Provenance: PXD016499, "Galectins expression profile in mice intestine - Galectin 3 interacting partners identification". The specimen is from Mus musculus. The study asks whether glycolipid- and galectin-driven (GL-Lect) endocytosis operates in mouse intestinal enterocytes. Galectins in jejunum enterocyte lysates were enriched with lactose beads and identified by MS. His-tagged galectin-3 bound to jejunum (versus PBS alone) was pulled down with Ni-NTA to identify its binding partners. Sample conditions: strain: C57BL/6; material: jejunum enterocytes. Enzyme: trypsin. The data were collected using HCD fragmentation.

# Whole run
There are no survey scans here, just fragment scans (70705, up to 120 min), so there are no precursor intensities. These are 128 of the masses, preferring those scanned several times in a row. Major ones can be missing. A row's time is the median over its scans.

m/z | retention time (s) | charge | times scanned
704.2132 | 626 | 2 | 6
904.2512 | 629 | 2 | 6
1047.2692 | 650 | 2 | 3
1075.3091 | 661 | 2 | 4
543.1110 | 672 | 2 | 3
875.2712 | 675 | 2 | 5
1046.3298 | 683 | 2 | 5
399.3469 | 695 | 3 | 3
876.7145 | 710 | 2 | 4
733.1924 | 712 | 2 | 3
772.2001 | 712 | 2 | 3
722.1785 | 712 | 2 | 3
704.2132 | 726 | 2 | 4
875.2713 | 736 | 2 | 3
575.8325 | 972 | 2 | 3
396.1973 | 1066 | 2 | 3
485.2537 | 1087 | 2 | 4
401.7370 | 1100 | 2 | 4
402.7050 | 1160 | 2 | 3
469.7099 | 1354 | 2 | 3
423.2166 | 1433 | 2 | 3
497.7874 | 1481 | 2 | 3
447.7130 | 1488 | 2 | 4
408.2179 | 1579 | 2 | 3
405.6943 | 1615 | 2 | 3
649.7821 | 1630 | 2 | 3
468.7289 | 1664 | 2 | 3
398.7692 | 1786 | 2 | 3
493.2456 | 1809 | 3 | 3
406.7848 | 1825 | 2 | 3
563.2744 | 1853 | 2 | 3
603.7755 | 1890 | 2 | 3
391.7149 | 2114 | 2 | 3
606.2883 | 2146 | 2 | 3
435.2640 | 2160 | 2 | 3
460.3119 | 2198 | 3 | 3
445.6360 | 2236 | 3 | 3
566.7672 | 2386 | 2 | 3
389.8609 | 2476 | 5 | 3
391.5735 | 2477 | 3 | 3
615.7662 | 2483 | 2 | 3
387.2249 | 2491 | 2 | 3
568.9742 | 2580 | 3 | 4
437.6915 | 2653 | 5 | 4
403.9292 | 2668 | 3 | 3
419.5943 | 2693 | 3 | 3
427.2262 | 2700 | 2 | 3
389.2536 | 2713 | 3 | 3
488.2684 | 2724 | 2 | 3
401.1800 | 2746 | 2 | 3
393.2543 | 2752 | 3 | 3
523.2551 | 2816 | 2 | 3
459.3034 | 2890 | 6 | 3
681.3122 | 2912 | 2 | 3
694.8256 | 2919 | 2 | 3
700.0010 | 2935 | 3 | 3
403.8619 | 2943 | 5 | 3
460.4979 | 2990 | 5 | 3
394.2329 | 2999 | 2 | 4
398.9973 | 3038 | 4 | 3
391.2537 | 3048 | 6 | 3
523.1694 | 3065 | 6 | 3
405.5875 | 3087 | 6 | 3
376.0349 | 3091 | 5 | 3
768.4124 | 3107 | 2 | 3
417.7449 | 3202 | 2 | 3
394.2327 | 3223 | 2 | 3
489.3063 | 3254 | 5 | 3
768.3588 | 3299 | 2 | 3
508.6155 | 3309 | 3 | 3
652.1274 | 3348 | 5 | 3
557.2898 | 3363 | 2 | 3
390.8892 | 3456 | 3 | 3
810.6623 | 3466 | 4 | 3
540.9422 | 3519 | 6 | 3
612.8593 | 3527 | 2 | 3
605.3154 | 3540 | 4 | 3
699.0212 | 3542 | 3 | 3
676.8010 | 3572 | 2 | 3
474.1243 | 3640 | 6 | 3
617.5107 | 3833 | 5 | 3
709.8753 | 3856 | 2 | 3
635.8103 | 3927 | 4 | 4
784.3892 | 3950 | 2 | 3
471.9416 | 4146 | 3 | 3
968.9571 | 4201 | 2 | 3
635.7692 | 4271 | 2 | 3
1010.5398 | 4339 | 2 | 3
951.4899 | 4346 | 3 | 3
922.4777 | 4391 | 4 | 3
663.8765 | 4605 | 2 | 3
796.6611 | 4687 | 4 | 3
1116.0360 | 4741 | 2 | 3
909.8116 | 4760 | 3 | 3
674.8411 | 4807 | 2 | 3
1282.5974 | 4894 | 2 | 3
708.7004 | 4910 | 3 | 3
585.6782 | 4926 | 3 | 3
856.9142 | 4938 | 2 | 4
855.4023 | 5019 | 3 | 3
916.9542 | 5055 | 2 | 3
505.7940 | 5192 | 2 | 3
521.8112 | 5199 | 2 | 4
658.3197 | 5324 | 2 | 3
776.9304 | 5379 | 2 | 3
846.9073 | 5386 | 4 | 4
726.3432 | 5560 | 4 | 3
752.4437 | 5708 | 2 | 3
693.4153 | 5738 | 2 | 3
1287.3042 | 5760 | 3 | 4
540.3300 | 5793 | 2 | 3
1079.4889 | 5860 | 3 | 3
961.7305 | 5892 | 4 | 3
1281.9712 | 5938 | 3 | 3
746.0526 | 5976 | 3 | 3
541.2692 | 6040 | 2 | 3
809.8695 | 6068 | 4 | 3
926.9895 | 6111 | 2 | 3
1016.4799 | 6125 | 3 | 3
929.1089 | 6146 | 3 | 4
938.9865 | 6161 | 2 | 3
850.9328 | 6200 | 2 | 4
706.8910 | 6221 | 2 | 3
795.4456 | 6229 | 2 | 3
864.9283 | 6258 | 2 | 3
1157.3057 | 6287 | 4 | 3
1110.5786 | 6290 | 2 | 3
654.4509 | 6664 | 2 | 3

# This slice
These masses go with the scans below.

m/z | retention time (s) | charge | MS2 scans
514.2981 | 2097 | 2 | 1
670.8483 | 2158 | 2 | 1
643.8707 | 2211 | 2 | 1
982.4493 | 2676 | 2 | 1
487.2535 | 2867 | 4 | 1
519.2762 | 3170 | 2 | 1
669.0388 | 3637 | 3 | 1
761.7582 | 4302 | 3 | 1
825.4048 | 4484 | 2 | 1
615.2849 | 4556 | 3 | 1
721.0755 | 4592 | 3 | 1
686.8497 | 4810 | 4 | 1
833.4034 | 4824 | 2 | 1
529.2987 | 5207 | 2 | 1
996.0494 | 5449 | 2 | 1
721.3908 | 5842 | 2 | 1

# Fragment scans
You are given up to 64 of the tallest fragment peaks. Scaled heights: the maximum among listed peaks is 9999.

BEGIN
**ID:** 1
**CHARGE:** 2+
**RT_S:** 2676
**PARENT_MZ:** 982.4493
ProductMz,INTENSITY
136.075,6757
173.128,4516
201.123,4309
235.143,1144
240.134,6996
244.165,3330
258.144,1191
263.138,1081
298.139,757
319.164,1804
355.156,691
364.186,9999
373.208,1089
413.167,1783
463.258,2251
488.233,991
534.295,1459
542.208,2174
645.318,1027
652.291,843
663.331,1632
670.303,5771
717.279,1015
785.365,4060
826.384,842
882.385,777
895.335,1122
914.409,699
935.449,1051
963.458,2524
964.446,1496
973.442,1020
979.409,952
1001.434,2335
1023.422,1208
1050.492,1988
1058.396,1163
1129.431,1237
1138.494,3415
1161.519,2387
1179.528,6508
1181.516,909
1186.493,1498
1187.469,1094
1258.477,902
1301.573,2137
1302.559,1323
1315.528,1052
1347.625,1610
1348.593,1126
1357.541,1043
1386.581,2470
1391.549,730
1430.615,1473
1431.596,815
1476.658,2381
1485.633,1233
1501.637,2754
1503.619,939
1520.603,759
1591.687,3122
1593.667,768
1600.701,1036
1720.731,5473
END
Call: SLYVAEYHSEPAEDEKP 99%
What each peak is:
y2: 244.165
y3: 373.208
y4: 488.233
y7: 785.365
y8: 914.409
y9: 1001.434
y10: 1138.494
y11: 1301.573
y12: 1430.615
y13: 1501.637
y14: 1600.701
y15++: 882.385
b2: 201.123
b3: 364.186
b4: 463.258
b5: 534.295
b6: 663.331
b7: 826.384
b8: 963.458
b9: 1050.492
b10: 1179.528
b12: 1347.625
b13: 1476.658
b14: 1591.687
b15: 1720.731
y6-H2O: 670.303
b6-H2O: 645.318
b10-H2O: 1161.519
a2: 173.128
parent-H2O++: 973.442
internal YV-CO: 235.143
internal EK-H2O: 240.134
internal EK: 258.144
internal YV: 263.138
internal EPA: 298.139
internal PAED: 413.167
internal PAEDE: 542.208
immonium Y: 136.075

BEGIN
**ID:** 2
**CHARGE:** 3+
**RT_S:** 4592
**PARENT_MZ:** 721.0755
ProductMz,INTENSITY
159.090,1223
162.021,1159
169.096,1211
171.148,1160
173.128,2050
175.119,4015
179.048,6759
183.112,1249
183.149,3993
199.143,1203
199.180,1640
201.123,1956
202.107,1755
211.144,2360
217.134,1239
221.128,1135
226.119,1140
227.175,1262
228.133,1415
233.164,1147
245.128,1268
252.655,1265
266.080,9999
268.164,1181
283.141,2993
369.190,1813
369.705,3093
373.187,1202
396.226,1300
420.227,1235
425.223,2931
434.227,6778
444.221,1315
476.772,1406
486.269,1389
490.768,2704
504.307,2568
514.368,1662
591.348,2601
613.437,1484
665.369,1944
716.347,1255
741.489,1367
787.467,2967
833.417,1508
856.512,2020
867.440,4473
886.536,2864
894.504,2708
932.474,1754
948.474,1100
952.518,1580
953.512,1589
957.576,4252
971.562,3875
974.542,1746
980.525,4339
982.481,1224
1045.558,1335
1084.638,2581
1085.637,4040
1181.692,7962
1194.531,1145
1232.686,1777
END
Call: RIPHFSELPLDDQVILLR 99%
What each peak is:
y1: 175.119
y4: 514.368
y5: 613.437
y6: 741.489
y7: 856.512
y8: 971.562
y9: 1084.638
y10: 1181.692
y10++: 591.348
b4: 504.307
b4++: 252.655
b6++: 369.705
b7: 867.440
b7++: 434.227
b8: 980.525
b8++: 490.768
b7-H2O++: 425.223

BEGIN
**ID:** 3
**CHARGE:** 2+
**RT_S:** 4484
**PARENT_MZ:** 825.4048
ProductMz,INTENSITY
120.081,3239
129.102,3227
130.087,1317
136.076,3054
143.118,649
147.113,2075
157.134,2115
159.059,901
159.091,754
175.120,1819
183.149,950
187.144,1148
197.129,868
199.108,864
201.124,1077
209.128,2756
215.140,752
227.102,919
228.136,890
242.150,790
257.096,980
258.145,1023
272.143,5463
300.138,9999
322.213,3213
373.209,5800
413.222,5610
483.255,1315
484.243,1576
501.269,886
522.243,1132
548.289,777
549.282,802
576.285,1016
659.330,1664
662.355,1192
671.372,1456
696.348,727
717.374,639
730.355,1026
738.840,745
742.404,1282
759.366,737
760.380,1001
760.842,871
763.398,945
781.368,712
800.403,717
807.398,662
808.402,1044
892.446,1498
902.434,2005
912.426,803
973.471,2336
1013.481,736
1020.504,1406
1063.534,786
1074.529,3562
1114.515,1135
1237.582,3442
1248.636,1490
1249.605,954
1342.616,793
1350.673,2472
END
Call: [Delta:H(2)C(2)]-LC[Carbamidomethyl]LYTAC[Carbamidomethyl]AGIQPEK 90%
What each peak is:
y1: 147.113
y3: 373.209
y4: 501.269
y6: 671.372
y7: 742.404
y8: 902.434
y9: 973.471
y10: 1074.529
y11: 1237.582
y12: 1350.673
b2: 300.138
b3: 413.222
b4: 576.285
y1-H2O: 129.102
y1-NH3: 130.087
y2-H2O: 258.145
y4-H2O: 483.255
y4-NH3: 484.243
b6-H2O: 730.355
a2: 272.143
a4: 548.289
internal PE-CO: 199.108
internal PE: 227.102
internal IQ: 242.150
immonium Y: 136.076

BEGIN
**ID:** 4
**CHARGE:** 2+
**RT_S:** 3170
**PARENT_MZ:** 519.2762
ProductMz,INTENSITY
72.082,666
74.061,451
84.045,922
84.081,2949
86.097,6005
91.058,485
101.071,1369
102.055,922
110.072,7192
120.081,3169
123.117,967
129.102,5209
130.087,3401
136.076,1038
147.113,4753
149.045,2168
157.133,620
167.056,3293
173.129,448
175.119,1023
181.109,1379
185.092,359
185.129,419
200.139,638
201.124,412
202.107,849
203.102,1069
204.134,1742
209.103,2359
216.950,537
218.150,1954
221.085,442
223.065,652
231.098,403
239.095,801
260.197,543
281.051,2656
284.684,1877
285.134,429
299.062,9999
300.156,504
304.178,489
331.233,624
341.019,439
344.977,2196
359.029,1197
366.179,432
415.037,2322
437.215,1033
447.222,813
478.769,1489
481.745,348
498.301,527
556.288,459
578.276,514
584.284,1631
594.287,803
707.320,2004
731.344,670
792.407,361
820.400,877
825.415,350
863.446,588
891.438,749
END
Call: [Acetyl]-RFTMELAK 40%; something else 60%
What each peak is:
y1: 147.113
y2: 218.150
y3: 331.233
b4: 578.276
b5: 707.320
b6: 820.400
b7: 891.438
y1-H2O: 129.102
y1-NH3: 130.087
y2-H2O: 200.139
y2-NH3: 201.124
b7-H2O++: 437.215
a6: 792.407
a7: 863.446
immonium T: 74.061
immonium E-H2O: 84.045
immonium K-NH3: 84.081
immonium L/I: 86.097
immonium E: 102.055
immonium F: 120.081

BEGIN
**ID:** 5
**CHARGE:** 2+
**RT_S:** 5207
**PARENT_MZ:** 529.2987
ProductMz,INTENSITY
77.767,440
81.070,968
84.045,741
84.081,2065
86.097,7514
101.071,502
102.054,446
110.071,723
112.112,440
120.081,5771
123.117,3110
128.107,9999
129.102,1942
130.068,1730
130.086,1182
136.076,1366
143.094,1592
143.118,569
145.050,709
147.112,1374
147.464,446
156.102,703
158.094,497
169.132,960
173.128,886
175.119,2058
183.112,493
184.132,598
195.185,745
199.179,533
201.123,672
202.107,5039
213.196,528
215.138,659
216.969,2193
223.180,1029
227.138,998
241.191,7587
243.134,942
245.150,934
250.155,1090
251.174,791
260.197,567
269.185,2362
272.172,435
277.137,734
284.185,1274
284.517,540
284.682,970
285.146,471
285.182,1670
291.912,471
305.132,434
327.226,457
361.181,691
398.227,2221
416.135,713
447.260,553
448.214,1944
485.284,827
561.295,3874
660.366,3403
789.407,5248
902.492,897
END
Call: [Acetyl]-LLEVLSGER 45%; [Acetyl]-LLEVISGER 45%
Leucine and isoleucine cannot be told apart here.
What each peak is under the best match:
y1: 175.119
y3: 361.181
y4: 448.214
y5: 561.295
y6: 660.366
y7: 789.407
y8: 902.492
b1: 156.102
b2: 269.185
b3: 398.227
y1-NH3: 158.094
b2-H2O: 251.174
a1: 128.107
a2: 241.191
internal LS-CO: 173.128
internal LS-H2O: 183.112
internal LS: 201.123
internal LE-CO: 215.138
internal LE: 243.134
immonium E-H2O: 84.045
immonium L/I: 86.097
immonium E: 102.054

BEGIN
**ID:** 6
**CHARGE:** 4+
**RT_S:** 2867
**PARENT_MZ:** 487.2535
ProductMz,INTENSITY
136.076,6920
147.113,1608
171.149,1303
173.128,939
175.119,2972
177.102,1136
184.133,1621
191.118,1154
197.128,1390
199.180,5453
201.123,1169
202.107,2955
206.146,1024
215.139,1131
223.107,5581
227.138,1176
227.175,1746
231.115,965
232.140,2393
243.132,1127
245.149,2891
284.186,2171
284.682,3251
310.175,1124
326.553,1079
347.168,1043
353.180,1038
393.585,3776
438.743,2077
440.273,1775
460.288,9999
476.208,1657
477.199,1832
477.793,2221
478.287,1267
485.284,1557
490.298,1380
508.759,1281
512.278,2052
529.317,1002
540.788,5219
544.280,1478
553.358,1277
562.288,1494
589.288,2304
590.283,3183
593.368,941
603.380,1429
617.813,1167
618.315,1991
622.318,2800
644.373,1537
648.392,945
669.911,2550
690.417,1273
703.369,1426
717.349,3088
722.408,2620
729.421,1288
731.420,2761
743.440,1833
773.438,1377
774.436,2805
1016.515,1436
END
Call: LPSEYIYGFGEHIHKR 99%
What each peak is:
y1: 175.119
y3: 440.273
y4: 553.358
y5: 690.417
y7++: 438.743
y8++: 512.278
y9++: 540.788
y10++: 622.318
b5: 590.283
b6: 703.369
a5: 562.288
internal PSEY: 477.199
immonium Y: 136.076

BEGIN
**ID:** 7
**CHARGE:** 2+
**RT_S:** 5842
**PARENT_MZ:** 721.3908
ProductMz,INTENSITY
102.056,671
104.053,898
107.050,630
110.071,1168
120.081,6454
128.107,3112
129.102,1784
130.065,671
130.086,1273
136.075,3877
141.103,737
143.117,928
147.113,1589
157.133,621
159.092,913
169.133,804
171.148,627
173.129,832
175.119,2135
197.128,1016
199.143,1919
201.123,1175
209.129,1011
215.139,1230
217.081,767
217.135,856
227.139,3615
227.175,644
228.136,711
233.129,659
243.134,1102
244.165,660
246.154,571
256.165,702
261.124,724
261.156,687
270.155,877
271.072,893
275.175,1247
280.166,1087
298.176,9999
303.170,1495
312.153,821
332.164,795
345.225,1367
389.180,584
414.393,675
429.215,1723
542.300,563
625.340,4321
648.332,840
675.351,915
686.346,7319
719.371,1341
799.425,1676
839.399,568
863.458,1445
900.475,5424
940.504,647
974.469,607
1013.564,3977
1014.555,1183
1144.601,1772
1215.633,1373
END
Call: [Acetyl]-LAAMLTLPEDVAR 80%; something else 20%
What each peak is:
y1: 175.119
y2: 246.154
y3: 345.225
y6: 686.346
y7: 799.425
y8: 900.475
y9: 1013.564
y10: 1144.601
y11: 1215.633
b2: 227.139
b3: 298.176
b4: 429.215
b5: 542.300
b2-H2O: 209.129
b3-H2O: 280.166
b6-H2O: 625.340
a1: 128.107
a2: 199.143
internal LT-H2O: 197.128
internal LT: 215.139
immonium E: 102.056
immonium M: 104.053

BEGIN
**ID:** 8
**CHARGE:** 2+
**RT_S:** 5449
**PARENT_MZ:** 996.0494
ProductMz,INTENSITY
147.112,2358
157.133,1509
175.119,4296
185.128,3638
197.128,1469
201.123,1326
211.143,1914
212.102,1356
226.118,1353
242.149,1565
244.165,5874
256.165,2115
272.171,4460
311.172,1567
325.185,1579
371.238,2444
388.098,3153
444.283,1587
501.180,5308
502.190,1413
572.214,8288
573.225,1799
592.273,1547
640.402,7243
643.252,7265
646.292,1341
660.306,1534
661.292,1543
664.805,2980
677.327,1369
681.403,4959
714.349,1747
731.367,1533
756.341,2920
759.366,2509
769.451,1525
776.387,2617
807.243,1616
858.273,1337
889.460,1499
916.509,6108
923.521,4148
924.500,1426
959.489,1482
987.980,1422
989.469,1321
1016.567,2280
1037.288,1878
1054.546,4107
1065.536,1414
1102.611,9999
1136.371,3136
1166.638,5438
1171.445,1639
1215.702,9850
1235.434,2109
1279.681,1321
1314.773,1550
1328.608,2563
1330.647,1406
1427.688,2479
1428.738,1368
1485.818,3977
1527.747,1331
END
Call: IAASYGNVISVFEPVSLPK 99%
What each peak is:
y1: 147.112
y2: 244.165
y4: 444.283
y6: 640.402
y7: 769.451
y8: 916.509
y10: 1102.611
y11: 1215.702
y12: 1314.773
y14: 1485.818
b2: 185.128
b3: 256.165
b7: 677.327
b8: 776.387
b4-H2O: 325.185
b7-NH3: 660.306
b8-NH3: 759.366
b10-NH3: 959.489
a2: 157.133
Probably mixed in: AVYLGELSHDQDVVEYIMNQPNVVPR (3+), giving y1 175.119, y2 272.171, y3 371.238, y6 681.403, y9 1054.546, b12 1328.608

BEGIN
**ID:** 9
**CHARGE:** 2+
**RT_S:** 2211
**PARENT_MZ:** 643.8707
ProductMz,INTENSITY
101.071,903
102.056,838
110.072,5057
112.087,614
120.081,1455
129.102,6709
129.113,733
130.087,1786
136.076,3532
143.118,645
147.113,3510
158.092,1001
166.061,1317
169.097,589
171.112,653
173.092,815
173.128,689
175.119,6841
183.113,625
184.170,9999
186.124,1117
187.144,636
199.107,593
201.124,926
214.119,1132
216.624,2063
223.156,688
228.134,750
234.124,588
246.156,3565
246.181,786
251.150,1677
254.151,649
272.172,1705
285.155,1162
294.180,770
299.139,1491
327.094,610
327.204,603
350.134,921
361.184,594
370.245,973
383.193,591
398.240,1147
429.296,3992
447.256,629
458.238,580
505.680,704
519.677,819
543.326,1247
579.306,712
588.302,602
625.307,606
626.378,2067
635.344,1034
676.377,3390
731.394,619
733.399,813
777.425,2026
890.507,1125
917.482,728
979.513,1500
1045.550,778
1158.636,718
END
Call: KLQEEIVNSVK 90%
What each peak is:
y1: 147.113
y2: 246.181
y4: 447.256
y9: 1045.550
y10: 1158.636
b3: 370.245
y1-H2O: 129.102
y1-NH3: 130.087
immonium Q: 101.071
immonium E: 102.056

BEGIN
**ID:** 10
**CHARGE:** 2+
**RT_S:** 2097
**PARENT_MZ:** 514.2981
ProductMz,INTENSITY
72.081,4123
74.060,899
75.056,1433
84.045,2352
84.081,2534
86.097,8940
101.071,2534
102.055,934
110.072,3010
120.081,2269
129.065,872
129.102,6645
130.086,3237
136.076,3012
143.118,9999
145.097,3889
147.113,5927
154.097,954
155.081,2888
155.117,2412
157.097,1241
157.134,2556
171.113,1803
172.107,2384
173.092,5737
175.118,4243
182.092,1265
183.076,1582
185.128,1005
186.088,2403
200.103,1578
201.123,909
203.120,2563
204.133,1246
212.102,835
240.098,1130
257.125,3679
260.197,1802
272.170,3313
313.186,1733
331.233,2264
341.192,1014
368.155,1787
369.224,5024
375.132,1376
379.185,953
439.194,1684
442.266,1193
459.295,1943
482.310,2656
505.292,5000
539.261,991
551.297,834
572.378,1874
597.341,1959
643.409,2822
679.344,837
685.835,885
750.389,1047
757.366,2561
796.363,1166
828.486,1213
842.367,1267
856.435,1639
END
Call: QAGQALQALK 99%
What each peak is:
y1: 147.113
y2: 260.197
y3: 331.233
y4: 459.295
y5: 572.378
y6: 643.409
y8: 828.486
b2: 200.103
b3: 257.125
y1-H2O: 129.102
y1-NH3: 130.086
y4-NH3: 442.266
b2-H2O: 182.092
b2-NH3: 183.076
b3-NH3: 240.098
b4-NH3: 368.155
b5-NH3: 439.194
b6-H2O: 551.297
b7-H2O: 679.344
b8-H2O: 750.389
a1: 101.071
a2: 172.107
parent-H2O++: 505.292
internal QAL: 313.186
immonium Q-NH3: 84.045
immonium K-NH3: 84.081
immonium L/I: 86.097
Probably mixed in: TAVC[Carbamidomethyl]DIPPR (2+), giving b2 173.092, y1 175.118, y2 272.170, y3 369.224, y4 482.310, y6 757.366, y7 856.435

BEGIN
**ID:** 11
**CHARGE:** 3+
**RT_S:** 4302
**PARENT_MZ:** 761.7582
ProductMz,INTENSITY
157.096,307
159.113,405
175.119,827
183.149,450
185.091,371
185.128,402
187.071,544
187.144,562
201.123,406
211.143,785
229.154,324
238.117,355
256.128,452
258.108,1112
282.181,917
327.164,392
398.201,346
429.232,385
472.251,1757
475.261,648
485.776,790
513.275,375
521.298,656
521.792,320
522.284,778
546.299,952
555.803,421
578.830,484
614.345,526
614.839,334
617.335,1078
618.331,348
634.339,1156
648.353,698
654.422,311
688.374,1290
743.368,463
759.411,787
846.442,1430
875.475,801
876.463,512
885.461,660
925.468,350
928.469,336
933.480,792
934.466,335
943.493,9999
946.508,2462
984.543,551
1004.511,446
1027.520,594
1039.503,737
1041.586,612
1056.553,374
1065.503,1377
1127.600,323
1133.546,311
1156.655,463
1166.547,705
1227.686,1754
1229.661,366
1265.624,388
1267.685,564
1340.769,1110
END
Call: not identified

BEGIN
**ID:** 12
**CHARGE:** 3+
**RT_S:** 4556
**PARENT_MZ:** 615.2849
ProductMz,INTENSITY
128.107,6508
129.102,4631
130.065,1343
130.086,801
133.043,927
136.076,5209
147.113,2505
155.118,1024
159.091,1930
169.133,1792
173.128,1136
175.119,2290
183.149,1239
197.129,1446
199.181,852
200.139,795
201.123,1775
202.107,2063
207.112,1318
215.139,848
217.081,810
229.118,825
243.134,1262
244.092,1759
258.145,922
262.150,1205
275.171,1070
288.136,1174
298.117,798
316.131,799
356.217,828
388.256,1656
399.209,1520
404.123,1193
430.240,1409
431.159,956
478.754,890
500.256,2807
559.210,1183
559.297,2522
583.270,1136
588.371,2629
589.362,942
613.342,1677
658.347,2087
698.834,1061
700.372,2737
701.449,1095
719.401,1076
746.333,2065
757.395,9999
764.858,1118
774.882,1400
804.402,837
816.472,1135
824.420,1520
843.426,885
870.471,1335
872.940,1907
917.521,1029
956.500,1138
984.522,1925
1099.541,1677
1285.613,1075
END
Call: [Acetyl]-IC[Carbamidomethyl]DQWDNLGSLTHSR 90%
What each peak is:
y1: 175.119
y2: 262.150
y3: 399.209
y4: 500.256
y5: 613.342
y6: 700.372
y7: 757.395
y8: 870.471
y9: 984.522
y10: 1099.541
y11: 1285.613
y13++: 764.858
b2: 316.131
b3: 431.159
b4: 559.210
y12-NH3++: 698.834
b2-H2O: 298.117
a1: 128.107
a2: 288.136
internal LGS: 258.145
internal C[Carbamidomethyl]DQ: 404.123
immonium C(cam): 133.043
immonium W: 159.091

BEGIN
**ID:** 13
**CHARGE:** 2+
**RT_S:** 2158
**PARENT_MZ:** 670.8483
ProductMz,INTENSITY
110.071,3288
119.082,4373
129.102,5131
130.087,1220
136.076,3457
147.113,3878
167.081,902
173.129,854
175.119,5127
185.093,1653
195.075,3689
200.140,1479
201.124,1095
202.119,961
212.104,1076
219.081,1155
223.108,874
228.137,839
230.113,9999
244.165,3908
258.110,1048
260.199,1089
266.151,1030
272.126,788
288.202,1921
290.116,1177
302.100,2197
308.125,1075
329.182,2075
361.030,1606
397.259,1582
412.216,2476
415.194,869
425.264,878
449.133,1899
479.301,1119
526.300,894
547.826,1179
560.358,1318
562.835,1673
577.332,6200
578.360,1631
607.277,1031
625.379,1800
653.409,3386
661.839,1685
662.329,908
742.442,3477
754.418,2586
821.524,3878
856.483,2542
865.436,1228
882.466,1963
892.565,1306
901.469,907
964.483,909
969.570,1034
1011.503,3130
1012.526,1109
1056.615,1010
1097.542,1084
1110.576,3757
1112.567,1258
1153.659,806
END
Call: TQVEQEVEHLK selected as M+1 90%
What each peak is:
y1: 147.113
y2: 260.199
y3: 397.259
y4: 526.300
y5: 625.379
y6: 754.418
y7: 882.466
y8: 1011.503
y9: 1110.576
b2: 230.113
b3: 329.182
y1-H2O: 129.102
y1-NH3: 130.087
y7-NH3: 865.436
b2-H2O: 212.104
a2: 202.119
parent-NH3++: 661.839
immonium H: 110.071

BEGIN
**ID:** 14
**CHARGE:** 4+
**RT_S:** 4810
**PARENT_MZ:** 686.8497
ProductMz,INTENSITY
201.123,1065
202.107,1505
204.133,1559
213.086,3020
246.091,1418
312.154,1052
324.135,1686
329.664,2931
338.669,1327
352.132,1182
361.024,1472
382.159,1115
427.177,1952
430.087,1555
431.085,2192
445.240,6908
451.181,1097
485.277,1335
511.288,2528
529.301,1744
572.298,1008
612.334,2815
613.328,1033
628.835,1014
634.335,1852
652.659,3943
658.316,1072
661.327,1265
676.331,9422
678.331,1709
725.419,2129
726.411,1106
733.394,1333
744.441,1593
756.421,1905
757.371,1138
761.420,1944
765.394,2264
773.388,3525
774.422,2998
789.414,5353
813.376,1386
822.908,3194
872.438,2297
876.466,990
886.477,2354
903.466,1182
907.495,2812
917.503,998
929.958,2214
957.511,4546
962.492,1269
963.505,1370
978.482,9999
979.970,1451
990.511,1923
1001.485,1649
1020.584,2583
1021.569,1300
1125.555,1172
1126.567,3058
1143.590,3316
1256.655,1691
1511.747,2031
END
Call: KPTTTM[Oxidation]IPDVDC[Carbamidomethyl]LLWAIGRDPNSK 99%
What each peak is:
y4: 445.240
y7: 773.388
y9: 957.511
y10: 1143.590
y10++: 572.298
y11: 1256.655
y11++: 628.835
y13++: 765.394
y14++: 822.908
y15++: 872.438
y17++: 978.482
y17+++: 652.659
b5: 529.301
b6: 676.331
b6++: 338.669
b7: 789.414
b8: 886.477
b9: 1001.485
b16++: 929.958
y10-NH3: 1126.567
b5-H2O: 511.288
b6-CH4SO: 612.334
b6-H2O: 658.316
b6-H2O++: 329.664
b7-CH4SO: 725.419
a7: 761.420
internal PD: 213.086
internal PDV: 312.154
internal TTTM[Oxidation]: 451.181

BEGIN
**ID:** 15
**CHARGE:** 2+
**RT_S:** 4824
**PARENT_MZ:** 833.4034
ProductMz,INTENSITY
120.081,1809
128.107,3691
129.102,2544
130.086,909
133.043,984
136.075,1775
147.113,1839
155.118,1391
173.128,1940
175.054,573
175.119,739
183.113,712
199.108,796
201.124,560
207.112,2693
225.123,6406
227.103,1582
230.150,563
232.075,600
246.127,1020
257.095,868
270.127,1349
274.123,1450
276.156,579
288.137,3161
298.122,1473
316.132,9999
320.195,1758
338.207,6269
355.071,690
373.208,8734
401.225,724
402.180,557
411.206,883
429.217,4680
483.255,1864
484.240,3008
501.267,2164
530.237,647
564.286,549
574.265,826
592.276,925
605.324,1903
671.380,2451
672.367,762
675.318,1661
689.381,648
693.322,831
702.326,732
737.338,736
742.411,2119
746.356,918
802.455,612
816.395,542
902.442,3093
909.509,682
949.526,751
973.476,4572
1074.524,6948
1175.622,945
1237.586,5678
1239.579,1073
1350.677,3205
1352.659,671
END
Relative to scan 3, this peptide measures about 16.00 Da heavier. Recurring here: scan 3's y4, y6, y7, y8, y9, y10, y11 and y12. Moved by the same mass: scan 3's b2 to 316.132, b3 to 429.217, b4 to 592.276.
Call: [Acetyl]-LC[Carbamidomethyl]LYTAC[Carbamidomethyl]AGIQPEK 85%; something else 15%
What each peak is:
y1: 147.113
y2: 276.156
y3: 373.208
y4: 501.267
y6: 671.380
y7: 742.411
y8: 902.442
y9: 973.476
y10: 1074.524
y11: 1237.586
y12: 1350.677
b2: 316.132
b3: 429.217
b4: 592.276
b5: 693.322
y1-H2O: 129.102
y1-NH3: 130.086
y4-H2O: 483.255
y4-NH3: 484.240
b2-H2O: 298.122
b3-H2O: 411.206
b4-H2O: 574.265
b5-H2O: 675.318
b6-H2O: 746.356
a1: 128.107
a2: 288.137
a3: 401.225
a4: 564.286
internal PE-CO: 199.108
internal PE: 227.103
internal AC[Carbamidomethyl]: 232.075
internal C[Carbamidomethyl]L-CO: 246.127
internal C[Carbamidomethyl]L: 274.123
internal C[Carbamidomethyl]AGI: 402.180
immonium C(cam): 133.043
immonium Y: 136.075

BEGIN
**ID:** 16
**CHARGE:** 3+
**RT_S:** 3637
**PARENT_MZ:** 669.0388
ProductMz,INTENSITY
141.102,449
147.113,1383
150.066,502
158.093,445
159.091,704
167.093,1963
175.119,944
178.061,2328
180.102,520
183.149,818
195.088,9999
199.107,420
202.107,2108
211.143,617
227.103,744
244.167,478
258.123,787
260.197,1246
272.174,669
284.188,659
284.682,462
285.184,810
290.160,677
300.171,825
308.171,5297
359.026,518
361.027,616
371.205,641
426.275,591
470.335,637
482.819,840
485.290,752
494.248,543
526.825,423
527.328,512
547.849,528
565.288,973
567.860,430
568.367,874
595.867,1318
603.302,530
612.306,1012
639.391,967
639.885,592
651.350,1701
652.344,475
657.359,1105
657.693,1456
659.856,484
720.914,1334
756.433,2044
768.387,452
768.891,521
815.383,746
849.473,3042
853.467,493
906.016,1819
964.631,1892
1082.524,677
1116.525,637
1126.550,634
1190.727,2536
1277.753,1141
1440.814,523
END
Call: GHLWAYSPEPLRQPLLK 99%
What each peak is:
y1: 147.113
y2: 260.197
y4: 470.335
y8: 964.631
y8++: 482.819
y10: 1190.727
y10++: 595.867
y11: 1277.753
y12: 1440.814
y12++: 720.914
y13++: 756.433
y14++: 849.473
y15++: 906.016
b2: 195.088
b3: 308.171
b4: 494.248
b5: 565.288
b7: 815.383
b13++: 768.387
b3-H2O: 290.160
a2: 167.093
internal PL-CO: 183.149
internal PE-CO: 199.107
internal PL: 211.143
internal PE: 227.103
internal WA: 258.123
internal LW-CO: 272.174
internal LW: 300.171
internal LWA: 371.205
immonium W: 159.091
b13++ isotope: 768.891

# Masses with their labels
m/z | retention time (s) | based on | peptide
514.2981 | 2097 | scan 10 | QAGQALQALK
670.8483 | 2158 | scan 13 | TQVEQEVEHLK selected as M+1
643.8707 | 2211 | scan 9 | KLQEEIVNSVK
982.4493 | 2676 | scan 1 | SLYVAEYHSEPAEDEKP
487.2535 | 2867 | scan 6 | LPSEYIYGFGEHIHKR
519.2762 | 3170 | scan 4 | [Acetyl]-RFTMELAK (only a guess)
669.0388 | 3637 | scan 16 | GHLWAYSPEPLRQPLLK
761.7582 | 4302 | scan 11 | unassigned
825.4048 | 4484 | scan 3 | [Delta:H(2)C(2)]-LC[Carbamidomethyl]LYTAC[Carbamidomethyl]AGIQPEK
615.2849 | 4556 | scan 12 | [Acetyl]-IC[Carbamidomethyl]DQWDNLGSLTHSR
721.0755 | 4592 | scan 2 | RIPHFSELPLDDQVILLR
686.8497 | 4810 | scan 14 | KPTTTM[Oxidation]IPDVDC[Carbamidomethyl]LLWAIGRDPNSK
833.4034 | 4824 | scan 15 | [Acetyl]-LC[Carbamidomethyl]LYTAC[Carbamidomethyl]AGIQPEK
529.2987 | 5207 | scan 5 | [Acetyl]-LLEVLSGER (I or L uncertain)
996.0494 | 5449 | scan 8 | IAASYGNVISVFEPVSLPK
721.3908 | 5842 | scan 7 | [Acetyl]-LAAMLTLPEDVAR (uncertain)